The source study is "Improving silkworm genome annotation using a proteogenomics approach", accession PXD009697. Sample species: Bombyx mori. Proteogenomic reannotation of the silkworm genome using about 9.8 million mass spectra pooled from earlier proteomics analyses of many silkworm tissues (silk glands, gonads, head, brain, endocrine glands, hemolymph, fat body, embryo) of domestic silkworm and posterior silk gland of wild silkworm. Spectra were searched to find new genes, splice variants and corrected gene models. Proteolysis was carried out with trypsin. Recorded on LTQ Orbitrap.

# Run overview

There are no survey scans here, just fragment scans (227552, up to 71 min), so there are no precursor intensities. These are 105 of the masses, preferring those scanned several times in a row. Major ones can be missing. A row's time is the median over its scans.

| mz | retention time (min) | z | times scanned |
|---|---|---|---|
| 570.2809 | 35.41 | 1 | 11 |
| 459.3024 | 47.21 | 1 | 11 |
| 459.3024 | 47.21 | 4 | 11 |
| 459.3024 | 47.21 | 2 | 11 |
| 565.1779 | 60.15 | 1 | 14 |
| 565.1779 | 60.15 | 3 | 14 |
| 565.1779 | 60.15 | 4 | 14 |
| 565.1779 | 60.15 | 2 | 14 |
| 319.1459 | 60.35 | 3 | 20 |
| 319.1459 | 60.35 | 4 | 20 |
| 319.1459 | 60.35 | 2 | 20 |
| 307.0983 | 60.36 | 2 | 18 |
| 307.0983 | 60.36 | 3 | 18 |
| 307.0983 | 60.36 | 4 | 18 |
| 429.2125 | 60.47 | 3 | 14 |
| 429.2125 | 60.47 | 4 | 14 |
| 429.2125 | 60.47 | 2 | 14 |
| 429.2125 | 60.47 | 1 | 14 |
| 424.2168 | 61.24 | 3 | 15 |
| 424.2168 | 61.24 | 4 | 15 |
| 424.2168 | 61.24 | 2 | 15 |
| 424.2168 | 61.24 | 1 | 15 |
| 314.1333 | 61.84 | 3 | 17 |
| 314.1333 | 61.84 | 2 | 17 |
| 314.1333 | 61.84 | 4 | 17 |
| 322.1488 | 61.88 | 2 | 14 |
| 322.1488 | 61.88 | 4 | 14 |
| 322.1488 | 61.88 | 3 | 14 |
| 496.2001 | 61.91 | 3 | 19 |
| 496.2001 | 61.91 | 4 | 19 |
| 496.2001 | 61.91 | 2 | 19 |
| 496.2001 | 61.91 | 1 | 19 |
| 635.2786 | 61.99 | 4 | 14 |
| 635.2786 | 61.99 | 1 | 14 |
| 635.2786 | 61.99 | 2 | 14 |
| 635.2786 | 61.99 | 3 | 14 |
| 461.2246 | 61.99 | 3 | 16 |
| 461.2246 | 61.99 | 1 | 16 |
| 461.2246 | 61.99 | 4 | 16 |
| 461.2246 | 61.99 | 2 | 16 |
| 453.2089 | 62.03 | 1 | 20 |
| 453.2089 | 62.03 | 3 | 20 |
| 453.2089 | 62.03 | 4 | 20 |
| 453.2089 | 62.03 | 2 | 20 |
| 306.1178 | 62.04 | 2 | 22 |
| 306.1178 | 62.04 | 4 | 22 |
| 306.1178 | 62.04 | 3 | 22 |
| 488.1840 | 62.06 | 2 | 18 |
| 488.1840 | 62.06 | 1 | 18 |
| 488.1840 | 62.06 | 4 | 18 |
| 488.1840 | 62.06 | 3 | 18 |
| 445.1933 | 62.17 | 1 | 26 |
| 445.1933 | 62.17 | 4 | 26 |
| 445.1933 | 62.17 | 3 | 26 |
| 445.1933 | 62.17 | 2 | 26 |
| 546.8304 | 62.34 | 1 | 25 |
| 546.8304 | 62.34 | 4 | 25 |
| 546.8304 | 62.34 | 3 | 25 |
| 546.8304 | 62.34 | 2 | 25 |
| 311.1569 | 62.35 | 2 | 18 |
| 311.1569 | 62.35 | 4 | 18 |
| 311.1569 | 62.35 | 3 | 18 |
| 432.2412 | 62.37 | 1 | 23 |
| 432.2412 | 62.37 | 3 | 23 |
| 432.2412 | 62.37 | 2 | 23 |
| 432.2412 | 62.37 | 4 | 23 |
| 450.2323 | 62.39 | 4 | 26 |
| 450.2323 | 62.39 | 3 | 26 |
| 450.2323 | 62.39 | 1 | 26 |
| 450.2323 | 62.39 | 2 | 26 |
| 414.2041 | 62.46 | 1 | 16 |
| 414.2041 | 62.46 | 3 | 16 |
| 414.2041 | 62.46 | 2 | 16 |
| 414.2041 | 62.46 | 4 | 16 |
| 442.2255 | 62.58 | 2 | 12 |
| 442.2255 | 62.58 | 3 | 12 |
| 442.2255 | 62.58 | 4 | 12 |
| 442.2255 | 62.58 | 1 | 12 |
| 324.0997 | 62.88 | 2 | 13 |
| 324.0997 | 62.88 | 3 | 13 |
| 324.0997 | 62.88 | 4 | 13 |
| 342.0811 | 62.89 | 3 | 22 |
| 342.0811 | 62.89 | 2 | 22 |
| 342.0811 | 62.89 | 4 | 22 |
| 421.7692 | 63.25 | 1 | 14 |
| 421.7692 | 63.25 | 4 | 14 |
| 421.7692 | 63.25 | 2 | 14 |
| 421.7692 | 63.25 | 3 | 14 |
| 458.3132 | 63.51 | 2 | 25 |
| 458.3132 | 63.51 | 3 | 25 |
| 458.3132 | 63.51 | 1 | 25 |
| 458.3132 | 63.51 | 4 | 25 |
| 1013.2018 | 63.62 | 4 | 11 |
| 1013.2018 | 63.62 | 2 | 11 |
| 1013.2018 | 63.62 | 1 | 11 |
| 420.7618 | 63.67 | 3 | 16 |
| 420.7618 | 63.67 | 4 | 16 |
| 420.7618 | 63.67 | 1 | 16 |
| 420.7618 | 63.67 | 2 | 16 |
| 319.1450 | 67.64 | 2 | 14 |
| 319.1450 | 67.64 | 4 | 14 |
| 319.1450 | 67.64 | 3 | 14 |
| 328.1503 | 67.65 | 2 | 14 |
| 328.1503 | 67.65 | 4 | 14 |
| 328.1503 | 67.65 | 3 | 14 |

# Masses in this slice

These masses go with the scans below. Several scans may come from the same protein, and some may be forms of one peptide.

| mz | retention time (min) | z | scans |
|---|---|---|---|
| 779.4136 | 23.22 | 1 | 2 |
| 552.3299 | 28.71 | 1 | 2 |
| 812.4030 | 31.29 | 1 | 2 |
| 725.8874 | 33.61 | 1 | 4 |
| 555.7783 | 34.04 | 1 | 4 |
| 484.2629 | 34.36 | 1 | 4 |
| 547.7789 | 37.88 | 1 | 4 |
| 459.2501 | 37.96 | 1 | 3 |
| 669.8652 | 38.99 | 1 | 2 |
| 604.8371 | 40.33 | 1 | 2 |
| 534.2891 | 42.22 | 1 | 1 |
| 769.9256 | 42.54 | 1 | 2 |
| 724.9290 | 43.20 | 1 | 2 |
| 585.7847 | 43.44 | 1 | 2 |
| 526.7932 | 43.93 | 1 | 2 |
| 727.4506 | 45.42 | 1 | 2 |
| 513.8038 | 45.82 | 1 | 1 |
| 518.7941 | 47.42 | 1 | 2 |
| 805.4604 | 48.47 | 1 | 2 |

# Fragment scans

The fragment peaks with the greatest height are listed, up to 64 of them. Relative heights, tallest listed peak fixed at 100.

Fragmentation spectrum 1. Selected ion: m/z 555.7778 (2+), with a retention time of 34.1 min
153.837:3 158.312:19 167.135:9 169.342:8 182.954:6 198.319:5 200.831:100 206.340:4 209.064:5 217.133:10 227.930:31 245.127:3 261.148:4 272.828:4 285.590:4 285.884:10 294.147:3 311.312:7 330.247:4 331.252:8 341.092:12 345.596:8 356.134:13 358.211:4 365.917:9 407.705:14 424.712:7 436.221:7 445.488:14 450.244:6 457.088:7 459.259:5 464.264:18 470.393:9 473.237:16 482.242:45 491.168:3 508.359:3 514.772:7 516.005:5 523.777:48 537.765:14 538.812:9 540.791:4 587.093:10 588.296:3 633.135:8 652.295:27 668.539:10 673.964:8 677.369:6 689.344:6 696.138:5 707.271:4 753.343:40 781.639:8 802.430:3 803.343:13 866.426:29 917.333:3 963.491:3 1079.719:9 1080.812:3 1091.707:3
Proposed peptide: FPLTSEAAM[Oxidation]K
Probability: 0.99
Alternatives: none in contention
Protein: Ribosomal protein L23A (RpL23A, Q5UAR5)
Peak identities: {"523.777": "precursor-CH4SO++", "482.242": "y9++", "753.343": "y7+", "866.426": "y8+", "652.295": "y6+", "473.237": "y9-H2O++", "217.133": "a2+", "436.221": "y4+", "424.712": "y8-H2O++", "450.244": "y9-CH4SO++", "689.344": "y7-CH4SO+", "459.259": "b4+", "358.211": "b3+", "588.296": "y6-CH4SO+", "802.430": "y8-CH4SO+", "245.127": "b2+", "294.147": "y2+"}

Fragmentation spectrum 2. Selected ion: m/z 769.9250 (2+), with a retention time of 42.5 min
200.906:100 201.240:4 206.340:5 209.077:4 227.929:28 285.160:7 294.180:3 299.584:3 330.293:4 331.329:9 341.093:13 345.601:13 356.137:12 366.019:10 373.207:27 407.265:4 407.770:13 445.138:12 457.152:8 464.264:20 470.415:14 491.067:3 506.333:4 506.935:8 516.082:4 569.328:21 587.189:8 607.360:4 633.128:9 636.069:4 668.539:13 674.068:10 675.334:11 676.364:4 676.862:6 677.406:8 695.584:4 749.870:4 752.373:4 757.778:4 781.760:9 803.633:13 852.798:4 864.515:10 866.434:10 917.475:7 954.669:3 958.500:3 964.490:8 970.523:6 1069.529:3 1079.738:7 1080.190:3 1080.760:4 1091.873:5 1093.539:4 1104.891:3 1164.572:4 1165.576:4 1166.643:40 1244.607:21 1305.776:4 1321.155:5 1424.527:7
Proposed peptide: unassigned

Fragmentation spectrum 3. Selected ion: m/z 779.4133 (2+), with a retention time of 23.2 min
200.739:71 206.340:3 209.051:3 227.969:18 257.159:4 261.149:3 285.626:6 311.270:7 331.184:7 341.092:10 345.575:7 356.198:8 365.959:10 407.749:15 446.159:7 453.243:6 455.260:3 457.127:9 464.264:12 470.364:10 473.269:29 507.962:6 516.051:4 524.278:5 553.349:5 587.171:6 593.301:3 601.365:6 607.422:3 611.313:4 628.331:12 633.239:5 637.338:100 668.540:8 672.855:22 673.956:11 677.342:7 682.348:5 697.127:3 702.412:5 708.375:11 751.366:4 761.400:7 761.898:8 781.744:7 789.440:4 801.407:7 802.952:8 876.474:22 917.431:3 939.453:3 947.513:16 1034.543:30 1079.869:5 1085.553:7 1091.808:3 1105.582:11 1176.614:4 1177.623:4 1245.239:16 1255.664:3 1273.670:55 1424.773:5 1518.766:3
Proposed peptide: AAAAPAASASSTKPASAK
Probability: 0.99
Alternatives: none in contention
Protein: Ribosomal protein L23A (RpL23A, Q5UAR5)
Peak identities: {"637.338": "y14++", "1273.670": "y14+", "1034.543": "y11+", "473.269": "y5+", "672.855": "y15++", "876.474": "y9+", "947.513": "y10+", "628.331": "y14-H2O++", "1105.582": "y12+", "708.375": "y16++", "1085.553": "b13+", "453.243": "b6+", "601.365": "y6+", "524.278": "b7+", "682.348": "b9+", "702.412": "y7+", "611.313": "b8+", "751.366": "b10-H2O+", "789.440": "y8+", "1177.623": "y13+ isotope", "1176.614": "y13+", "455.260": "y5-H2O+", "1255.664": "y14-H2O+", "593.301": "b8-H2O+", "939.453": "b12-H2O+"}

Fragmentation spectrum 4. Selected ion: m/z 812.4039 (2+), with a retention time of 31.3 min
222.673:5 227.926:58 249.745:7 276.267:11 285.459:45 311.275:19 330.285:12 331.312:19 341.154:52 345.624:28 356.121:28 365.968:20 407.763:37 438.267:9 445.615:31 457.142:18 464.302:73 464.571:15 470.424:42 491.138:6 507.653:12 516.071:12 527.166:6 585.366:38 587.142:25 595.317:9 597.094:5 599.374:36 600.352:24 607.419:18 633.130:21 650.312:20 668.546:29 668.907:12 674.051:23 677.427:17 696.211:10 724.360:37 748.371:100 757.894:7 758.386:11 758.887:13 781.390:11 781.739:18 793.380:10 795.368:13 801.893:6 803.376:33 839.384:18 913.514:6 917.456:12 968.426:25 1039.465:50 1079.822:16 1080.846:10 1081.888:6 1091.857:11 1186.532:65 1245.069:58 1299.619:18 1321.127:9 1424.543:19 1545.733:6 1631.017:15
Proposed peptide: GAPVIFAEDEEYKR
Probability: 0.99
Alternatives: none in contention
Protein: acetyl-CoA C-acetyltransferase (AACT_Bm, A5A797)
Peak identities: {"748.371": "y12++", "1186.532": "y9+", "1039.465": "y8+", "724.360": "y5+", "968.426": "y7+", "650.312": "y10++", "839.384": "y6+", "1299.619": "y10+", "595.317": "y4+", "438.267": "b5+"}

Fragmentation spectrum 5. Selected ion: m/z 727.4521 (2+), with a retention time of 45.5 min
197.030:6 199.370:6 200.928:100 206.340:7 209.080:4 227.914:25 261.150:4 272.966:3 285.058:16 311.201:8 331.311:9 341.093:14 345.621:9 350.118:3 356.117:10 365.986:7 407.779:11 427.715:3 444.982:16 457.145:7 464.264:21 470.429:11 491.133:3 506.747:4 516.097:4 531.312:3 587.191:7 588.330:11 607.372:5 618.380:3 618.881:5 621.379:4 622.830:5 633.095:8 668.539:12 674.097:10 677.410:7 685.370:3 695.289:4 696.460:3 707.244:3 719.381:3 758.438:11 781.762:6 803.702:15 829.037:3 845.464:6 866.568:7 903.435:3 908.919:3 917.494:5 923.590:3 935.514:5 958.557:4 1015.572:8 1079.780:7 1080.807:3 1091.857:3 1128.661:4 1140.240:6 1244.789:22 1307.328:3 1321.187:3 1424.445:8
Proposed peptide: VLIIGLSGLGAEIAK
Probability: 0.90
Alternatives: none in contention
Protein: SUMO-1 activating enzyme (733026, Q1HPK7)
Peak identities: {"758.438": "y8+", "588.330": "y6+", "1015.572": "y11+", "866.568": "b9+", "845.464": "y9+", "958.557": "y10+", "1128.661": "y12+", "621.379": "y13++", "696.460": "b7+", "531.312": "y5+", "923.590": "b10+"}

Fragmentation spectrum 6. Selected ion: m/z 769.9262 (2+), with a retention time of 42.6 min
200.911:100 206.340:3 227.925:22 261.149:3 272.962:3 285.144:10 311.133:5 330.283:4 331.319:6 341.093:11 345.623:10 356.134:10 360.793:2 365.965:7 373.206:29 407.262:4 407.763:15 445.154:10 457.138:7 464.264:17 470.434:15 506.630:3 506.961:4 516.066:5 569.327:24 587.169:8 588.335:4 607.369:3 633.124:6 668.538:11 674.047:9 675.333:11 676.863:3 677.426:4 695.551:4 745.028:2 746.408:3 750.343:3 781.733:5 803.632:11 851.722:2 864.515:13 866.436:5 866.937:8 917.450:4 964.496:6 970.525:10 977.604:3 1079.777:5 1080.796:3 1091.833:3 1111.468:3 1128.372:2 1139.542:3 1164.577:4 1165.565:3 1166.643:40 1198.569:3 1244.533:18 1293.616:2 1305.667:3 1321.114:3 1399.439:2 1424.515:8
Proposed peptide: unassigned

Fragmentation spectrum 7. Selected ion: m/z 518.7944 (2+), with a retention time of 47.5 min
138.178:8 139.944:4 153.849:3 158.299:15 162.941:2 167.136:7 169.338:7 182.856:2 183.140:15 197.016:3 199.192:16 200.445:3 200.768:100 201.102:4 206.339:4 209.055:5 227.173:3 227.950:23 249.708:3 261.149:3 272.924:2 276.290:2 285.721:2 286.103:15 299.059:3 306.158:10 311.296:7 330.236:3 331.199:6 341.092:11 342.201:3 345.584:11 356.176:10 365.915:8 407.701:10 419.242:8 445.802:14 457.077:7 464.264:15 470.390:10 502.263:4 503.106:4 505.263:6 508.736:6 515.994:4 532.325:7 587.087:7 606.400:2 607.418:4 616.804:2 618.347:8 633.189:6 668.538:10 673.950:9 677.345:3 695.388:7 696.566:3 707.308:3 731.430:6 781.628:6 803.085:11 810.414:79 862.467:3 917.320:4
Proposed peptide: LIDYLLMR
Probability: 0.99
Alternatives: none in contention
Protein: Ferritin (Q06FJ5)
Peak identities: {"810.414": "y6+", "306.158": "y2+", "419.242": "y3+", "618.347": "b5+", "532.325": "y4+", "695.388": "y5+", "505.263": "b4+", "731.430": "b6+", "342.201": "b3+", "862.467": "b7+", "227.173": "b2+"}

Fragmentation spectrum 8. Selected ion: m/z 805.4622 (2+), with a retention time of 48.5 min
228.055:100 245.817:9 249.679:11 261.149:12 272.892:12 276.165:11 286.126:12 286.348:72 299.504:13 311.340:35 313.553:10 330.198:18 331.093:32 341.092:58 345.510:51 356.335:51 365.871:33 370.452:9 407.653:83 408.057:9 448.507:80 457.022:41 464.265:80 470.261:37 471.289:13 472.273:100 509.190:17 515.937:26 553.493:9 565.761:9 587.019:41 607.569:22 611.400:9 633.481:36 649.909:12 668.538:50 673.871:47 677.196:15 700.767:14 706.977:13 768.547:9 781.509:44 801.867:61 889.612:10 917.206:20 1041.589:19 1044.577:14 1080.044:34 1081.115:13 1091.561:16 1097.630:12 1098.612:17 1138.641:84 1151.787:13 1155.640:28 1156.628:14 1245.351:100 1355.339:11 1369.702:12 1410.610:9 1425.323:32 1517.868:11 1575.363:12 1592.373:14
Proposed peptide: LVEIGGPPYLVPQ[Deamidated]VK
Probability: 0.40
Alternatives: none of these 0.60
Protein: DUF1907 domain-containing protein (101745847, A0A8R2QUA0), if the peptide is right
Peak identities: {"472.273": "y4+", "1138.641": "b11+", "464.265": "y8-NH3++", "1155.640": "y11+", "1041.589": "y9+", "1098.612": "y10+"}

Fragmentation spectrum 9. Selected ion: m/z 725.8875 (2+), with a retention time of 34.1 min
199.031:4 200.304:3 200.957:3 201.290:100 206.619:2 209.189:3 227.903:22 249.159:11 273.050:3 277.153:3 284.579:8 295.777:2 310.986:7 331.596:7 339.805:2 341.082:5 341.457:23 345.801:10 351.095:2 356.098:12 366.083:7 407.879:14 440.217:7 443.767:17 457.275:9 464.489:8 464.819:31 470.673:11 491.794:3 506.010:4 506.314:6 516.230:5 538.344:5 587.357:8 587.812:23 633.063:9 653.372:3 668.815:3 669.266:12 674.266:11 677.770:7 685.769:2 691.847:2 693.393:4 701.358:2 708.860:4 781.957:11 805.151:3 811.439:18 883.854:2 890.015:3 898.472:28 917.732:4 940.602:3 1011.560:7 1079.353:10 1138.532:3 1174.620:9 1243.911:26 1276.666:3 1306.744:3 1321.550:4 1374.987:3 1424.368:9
Proposed peptide: YIYLSGTDHIIR
Probability: 0.99
Alternatives: none in contention
Protein: Profilin (Q68HB4)
Peak identities: {"898.472": "y8+", "587.812": "y10++", "811.439": "y7+", "249.159": "a2+", "1174.620": "y10+", "1011.560": "y9+", "440.217": "b3+", "538.344": "y4+", "653.372": "y5+", "277.153": "b2+"}

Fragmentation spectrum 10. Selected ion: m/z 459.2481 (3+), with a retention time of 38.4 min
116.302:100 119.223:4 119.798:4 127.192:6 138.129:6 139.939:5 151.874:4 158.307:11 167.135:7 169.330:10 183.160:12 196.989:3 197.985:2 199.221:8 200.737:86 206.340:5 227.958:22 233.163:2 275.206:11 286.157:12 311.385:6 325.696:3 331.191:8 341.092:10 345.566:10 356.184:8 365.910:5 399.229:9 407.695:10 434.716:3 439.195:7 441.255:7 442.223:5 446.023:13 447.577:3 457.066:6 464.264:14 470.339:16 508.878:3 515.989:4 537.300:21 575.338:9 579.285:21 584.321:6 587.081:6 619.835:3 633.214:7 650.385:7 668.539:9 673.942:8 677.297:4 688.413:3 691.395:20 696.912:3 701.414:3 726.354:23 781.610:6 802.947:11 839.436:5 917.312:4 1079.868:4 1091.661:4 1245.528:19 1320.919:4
Proposed peptide: HAALGEFIFDKK
Probability: 0.99
Alternatives: none in contention
Protein: Ferritin (Q06FJ5)
Peak identities: {"726.354": "b7+", "537.300": "y4+", "579.285": "b6+", "275.206": "y2+", "399.229": "y6++", "650.385": "y5+", "584.321": "y10++", "839.436": "b8+", "325.696": "y5++", "619.835": "y11++"}

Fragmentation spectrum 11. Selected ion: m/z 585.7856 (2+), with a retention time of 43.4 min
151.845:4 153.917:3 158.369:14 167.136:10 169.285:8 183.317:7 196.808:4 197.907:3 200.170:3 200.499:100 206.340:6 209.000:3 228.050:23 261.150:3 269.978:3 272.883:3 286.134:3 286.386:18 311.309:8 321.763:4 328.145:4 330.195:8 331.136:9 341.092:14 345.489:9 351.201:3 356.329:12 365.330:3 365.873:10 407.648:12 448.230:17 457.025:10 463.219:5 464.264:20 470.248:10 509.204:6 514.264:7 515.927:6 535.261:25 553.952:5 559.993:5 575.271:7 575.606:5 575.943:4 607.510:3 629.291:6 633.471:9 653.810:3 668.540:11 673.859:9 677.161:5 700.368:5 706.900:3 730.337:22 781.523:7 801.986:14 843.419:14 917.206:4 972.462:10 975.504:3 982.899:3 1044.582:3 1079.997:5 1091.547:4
Proposed peptide: TPEITDYFGK
Probability: 0.99
Alternatives: none in contention
Protein: Inosine/uridine-preferring nucleoside hydrolase domain-containing protein (A0A8R2QY73)
Peak identities: {"535.261": "y9++", "730.337": "y6+", "843.419": "y7+", "972.462": "y8+", "514.264": "y4+", "629.291": "y5+", "328.145": "b3+", "351.201": "y3+"}

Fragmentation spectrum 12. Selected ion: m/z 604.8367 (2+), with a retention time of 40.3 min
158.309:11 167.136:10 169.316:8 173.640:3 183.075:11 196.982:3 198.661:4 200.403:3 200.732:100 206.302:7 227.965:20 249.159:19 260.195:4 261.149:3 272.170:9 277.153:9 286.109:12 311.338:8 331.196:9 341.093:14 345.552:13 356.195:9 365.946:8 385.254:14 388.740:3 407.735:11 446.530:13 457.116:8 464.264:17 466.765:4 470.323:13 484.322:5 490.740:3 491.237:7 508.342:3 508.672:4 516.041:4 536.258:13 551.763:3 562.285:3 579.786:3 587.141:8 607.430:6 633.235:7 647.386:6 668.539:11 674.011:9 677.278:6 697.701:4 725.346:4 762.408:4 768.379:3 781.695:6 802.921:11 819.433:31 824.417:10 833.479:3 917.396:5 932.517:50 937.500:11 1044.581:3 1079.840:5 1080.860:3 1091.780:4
Proposed peptide: IYIGDYVLPR
Probability: 0.99
Alternatives: none in contention
Protein: Serpin domain-containing protein (693100, A0A8R2QXL9)
Peak identities: {"932.517": "y8+", "819.433": "y7+", "249.159": "a2+", "385.254": "y3+", "937.500": "b8+", "824.417": "b7+", "272.170": "y2+", "277.153": "b2+", "647.386": "y5+", "484.322": "y4+", "725.346": "b6+", "466.765": "y8++", "762.408": "y6+", "562.285": "b5+"}

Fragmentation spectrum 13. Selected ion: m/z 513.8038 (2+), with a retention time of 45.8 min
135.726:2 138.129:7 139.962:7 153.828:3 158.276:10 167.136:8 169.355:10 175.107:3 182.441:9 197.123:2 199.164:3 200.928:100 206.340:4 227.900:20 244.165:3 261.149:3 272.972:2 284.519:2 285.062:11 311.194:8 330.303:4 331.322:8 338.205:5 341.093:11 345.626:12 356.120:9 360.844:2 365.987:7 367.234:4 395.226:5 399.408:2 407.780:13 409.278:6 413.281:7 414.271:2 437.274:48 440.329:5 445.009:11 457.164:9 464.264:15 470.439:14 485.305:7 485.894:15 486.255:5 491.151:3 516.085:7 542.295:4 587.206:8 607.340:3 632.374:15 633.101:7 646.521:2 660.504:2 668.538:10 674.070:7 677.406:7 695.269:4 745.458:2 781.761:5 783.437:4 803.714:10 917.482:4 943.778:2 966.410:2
Proposed peptide: [Gln->pyro-Glu]-QAVIFAGLPK
Probability: 0.90
Alternatives: none in contention
Protein: acetyl-CoA C-acetyltransferase (AACT_Bm, A5A797)
Peak identities: {"632.374": "y6+", "485.305": "y5+", "395.226": "b4+", "542.295": "b5+", "783.437": "b8+", "367.234": "a4+", "244.165": "y2+", "414.271": "y4+", "745.458": "y7+"}

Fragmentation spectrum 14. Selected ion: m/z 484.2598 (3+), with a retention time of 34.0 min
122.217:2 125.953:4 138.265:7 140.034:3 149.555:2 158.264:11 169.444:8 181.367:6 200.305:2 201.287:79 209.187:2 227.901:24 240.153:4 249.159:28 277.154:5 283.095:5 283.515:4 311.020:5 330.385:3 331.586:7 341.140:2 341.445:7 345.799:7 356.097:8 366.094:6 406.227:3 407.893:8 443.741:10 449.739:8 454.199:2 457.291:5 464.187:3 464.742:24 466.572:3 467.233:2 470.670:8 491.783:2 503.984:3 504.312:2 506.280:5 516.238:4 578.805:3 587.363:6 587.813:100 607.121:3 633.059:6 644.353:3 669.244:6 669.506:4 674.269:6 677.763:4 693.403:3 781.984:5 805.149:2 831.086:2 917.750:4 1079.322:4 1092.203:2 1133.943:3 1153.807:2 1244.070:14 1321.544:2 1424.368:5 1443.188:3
Proposed peptide: YIYLSGTDHIIR
Probability: 0.90
Alternatives: none in contention
Protein: Profilin (Q68HB4)
Peak identities: {"587.813": "y10++", "249.159": "a2+", "449.739": "y8++", "506.280": "y9++", "277.154": "b2+", "578.805": "y10-H2O++", "644.353": "y11++", "406.227": "y7++"}

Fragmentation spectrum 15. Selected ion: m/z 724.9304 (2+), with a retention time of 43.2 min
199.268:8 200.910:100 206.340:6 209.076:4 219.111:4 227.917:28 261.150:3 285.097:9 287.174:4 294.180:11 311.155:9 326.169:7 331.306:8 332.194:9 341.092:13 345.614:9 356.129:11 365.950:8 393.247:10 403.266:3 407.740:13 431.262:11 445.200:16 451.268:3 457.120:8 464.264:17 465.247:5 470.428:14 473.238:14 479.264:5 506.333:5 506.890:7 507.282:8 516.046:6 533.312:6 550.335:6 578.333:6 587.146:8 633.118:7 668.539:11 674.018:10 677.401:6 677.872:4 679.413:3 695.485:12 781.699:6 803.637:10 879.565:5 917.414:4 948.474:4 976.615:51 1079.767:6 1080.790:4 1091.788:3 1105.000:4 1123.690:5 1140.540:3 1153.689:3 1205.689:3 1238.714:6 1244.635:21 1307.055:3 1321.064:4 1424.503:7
Proposed peptide: PIDFPIAPAVAIPK
Probability: 0.70
Alternatives: none of these 0.30
Protein: acetyl-CoA C-acetyltransferase (AACT_Bm, A5A797), if the peptide is right
Peak identities: {"976.615": "y10+", "473.238": "b4+", "326.169": "b3+", "1238.714": "y12+", "879.565": "y9+", "1123.690": "y11+", "1205.689": "b12+"}

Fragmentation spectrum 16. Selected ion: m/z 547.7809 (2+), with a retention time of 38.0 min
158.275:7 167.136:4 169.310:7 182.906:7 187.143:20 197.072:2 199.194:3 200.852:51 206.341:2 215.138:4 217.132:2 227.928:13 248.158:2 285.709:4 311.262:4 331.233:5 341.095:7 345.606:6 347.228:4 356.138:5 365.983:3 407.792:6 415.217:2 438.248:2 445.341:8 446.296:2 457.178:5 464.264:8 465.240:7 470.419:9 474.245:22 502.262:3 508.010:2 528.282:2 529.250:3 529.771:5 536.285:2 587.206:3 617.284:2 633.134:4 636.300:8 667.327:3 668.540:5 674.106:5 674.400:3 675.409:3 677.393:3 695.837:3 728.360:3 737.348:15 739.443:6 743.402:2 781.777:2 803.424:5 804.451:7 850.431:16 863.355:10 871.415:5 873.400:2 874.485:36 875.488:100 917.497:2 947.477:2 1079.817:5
Relative to scan 1, this peptide measures about 15.99 Da lighter. Moved by the same mass, divided by the ion's charge: scan 1's y6+ to 636.300, y7+ to 737.348, y8+ to 850.431, y9++ to 474.245.
Proposed peptide: FPLTSEAAMK
Probability: 0.90
Alternatives: none in contention
Protein: Ribosomal protein L23A (RpL23A, Q5UAR5)
Peak identities: {"474.245": "y9++", "850.431": "y8+", "737.348": "y7+", "636.300": "y6+", "465.240": "y9-H2O++", "728.360": "b7-H2O+", "947.477": "y9+", "528.282": "b5-H2O+", "217.132": "a2+"}

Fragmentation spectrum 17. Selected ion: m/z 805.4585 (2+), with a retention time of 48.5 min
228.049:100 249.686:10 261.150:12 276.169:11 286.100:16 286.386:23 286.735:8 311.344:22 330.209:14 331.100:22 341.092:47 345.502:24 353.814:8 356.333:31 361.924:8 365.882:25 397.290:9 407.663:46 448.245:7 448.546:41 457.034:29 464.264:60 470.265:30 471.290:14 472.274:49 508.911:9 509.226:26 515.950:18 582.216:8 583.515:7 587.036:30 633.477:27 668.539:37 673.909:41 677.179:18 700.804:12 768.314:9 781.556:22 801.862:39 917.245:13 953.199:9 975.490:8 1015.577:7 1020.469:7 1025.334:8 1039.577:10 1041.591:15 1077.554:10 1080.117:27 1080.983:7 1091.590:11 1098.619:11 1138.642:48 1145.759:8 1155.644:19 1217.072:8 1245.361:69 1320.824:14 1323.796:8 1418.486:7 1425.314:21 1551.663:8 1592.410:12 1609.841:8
Proposed peptide: unassigned

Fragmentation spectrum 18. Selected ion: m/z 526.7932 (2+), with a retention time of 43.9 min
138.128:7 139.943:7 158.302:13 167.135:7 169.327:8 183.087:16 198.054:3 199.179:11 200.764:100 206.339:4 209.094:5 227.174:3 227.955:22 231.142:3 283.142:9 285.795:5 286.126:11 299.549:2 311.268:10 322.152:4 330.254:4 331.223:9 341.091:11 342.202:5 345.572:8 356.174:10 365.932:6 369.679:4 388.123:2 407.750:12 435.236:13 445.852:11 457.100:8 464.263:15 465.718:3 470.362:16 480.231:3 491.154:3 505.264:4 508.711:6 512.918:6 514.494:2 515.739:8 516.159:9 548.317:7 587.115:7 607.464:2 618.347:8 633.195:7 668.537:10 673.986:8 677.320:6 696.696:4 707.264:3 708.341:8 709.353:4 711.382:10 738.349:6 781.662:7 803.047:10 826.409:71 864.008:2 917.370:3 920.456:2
Against scan 7, the neutral mass is about 16.00 Da heavier. The peaks in common include that scan's b2+, b3+, b4+ and b5+. Shifted by that mass: that scan's y2+ to 322.152, y3+ to 435.236, y4+ to 548.317, y5+ to 711.382, y6+ to 826.409.
Proposed peptide: LIDYLLM[Oxidation]R
Probability: 0.99
Alternatives: none in contention
Protein: Ferritin (Q06FJ5)
Peak identities: {"826.409": "y6+", "435.236": "y3+", "199.179": "a2+", "711.382": "y5+", "618.347": "b5+", "548.317": "y4+", "342.202": "b3+", "505.264": "b4+", "322.152": "y2+", "227.174": "b2+"}

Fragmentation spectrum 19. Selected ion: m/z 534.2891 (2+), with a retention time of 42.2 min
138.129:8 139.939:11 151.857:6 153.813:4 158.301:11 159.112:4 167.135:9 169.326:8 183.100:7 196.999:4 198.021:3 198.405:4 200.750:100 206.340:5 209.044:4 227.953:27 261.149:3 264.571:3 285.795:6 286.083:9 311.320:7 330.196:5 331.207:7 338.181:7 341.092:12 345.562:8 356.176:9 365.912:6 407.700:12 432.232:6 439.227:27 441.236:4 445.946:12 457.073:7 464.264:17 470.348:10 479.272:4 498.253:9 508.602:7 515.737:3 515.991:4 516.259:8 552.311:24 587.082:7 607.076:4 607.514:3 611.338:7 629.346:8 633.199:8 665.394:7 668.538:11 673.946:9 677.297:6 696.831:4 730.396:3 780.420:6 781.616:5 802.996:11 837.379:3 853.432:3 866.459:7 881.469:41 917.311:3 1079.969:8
Proposed peptide: SVTDLITYR
Probability: 0.99
Alternatives: none in contention
Protein: Ferritin (Q06FJ5)
Peak identities: {"881.469": "y7+", "439.227": "y3+", "552.311": "y4+", "498.253": "b5-H2O+", "516.259": "b5+", "629.346": "b6+", "665.394": "y5+", "611.338": "b6-H2O+", "338.181": "y2+", "432.232": "y7-H2O++", "780.420": "y6+", "159.112": "a2+", "441.236": "y7++", "730.396": "b7+"}

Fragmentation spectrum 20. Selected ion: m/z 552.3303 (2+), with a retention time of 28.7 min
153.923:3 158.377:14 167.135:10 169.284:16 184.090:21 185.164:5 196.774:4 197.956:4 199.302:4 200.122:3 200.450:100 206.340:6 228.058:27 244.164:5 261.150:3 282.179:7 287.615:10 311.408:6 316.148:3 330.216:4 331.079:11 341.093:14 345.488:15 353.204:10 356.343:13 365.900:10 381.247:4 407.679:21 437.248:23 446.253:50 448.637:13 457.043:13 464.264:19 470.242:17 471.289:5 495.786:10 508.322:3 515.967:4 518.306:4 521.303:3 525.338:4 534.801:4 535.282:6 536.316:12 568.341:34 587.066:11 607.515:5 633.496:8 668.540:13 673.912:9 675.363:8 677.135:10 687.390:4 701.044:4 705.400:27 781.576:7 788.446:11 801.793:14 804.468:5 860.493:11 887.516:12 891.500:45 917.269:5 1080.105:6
Proposed peptide: IVSVHPVGAPK
Probability: 0.99
Alternatives: none in contention
Protein: DUF1907 domain-containing protein (101745847, A0A8R2QUA0)
Peak identities: {"446.253": "y9++", "891.500": "y9+", "568.341": "y6+", "705.400": "y7+", "437.248": "y9-H2O++", "536.316": "b5+", "860.493": "b9+", "495.786": "y10++", "353.204": "y7++", "282.179": "b3-H2O+", "185.164": "a2+", "804.468": "y8+", "471.289": "y5+", "244.164": "y2+", "381.247": "b4-H2O+", "518.306": "b5-H2O+", "508.322": "a5+"}

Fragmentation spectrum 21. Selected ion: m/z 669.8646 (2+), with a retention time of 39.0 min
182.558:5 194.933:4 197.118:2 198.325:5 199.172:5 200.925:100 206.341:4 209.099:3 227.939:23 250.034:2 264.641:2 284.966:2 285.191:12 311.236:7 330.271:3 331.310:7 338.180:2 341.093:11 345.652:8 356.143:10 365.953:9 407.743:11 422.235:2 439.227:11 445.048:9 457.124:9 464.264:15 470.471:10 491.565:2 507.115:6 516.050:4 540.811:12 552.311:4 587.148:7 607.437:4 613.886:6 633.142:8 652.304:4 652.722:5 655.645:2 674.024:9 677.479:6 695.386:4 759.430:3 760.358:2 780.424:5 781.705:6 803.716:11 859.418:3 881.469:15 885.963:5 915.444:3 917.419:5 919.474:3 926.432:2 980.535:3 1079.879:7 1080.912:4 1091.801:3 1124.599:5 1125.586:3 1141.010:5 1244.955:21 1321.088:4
Relative to scan 19, this peptide measures about 271.15 Da heavier. The peaks in common include scan 19's y2+, y3+, y4+, y6+ and y7+.
Proposed peptide: LTGSVTDLITYR
Probability: 0.90
Alternatives: none in contention
Protein: Ferritin (Q06FJ5)
Peak identities: {"881.469": "y7+", "439.227": "y3+", "1124.599": "y10+", "780.424": "y6+", "552.311": "y4+", "980.535": "y8+", "338.180": "y2+"}

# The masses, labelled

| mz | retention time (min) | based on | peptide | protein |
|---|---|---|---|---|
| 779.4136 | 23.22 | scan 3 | AAAAPAASASSTKPASAK | RpL23A |
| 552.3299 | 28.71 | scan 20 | IVSVHPVGAPK | DUF1907 domain-containing protein (A0A8R2QUA0) |
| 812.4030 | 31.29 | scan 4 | GAPVIFAEDEEYKR | acetyl-CoA C-acetyltransferase (A5A797) |
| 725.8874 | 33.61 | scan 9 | YIYLSGTDHIIR | Profilin (Q68HB4) |
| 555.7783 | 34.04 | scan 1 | FPLTSEAAM[Oxidation]K | RpL23A |
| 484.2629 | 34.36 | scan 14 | YIYLSGTDHIIR | Profilin (Q68HB4) |
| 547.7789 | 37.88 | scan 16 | FPLTSEAAMK | RpL23A |
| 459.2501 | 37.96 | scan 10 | HAALGEFIFDKK | Ferritin (Q06FJ5) |
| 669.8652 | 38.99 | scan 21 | LTGSVTDLITYR | Ferritin (Q06FJ5) |
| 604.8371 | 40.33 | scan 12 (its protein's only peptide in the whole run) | IYIGDYVLPR | Serpin domain-containing protein (A0A8R2QXL9) (rests on one peptide) |
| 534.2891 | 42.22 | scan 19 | SVTDLITYR | Ferritin (Q06FJ5) |
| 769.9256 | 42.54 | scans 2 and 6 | unlabelled | - |
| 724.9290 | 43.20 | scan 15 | PIDFPIAPAVAIPK (uncertain) | acetyl-CoA C-acetyltransferase (A5A797), if the peptide is right |
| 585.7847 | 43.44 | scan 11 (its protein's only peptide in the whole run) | TPEITDYFGK | Inosine/uridine-preferring nucleoside hydrolase domain-containing protein (A0A8R2QY73) (rests on one peptide) |
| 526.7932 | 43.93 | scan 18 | LIDYLLM[Oxidation]R | Ferritin (Q06FJ5) |
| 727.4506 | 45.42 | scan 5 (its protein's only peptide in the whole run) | VLIIGLSGLGAEIAK | SUMO-1 activating enzyme (Q1HPK7) (rests on one peptide) |
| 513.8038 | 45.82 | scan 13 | [Gln->pyro-Glu]-QAVIFAGLPK | acetyl-CoA C-acetyltransferase (A5A797) |
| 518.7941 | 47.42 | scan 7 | LIDYLLMR | Ferritin (Q06FJ5) |
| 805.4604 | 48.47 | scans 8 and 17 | LVEIGGPPYLVPQ[Deamidated]VK (only a guess) | DUF1907 domain-containing protein (A0A8R2QUA0), if the peptide is right |

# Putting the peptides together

- Scans 1, 3 and 16: 2 peptides of Ribosomal protein L23A (RpL23A, Q5UAR5). These scans cover residues 34-51 and 275-284 of its 352 residues.
- Scans 4 and 13: 2 peptides of acetyl-CoA C-acetyltransferase (AACT_Bm, A5A797). These scans cover residues 55-64 and 194-207 of its 376 residues. Scan 15 may belong here too.
- Scans 7, 10, 18, 19 and 21: 4 peptides of Ferritin (Q06FJ5). These scans cover residues 94-101, 104-115 and 192-203 of its 209 residues.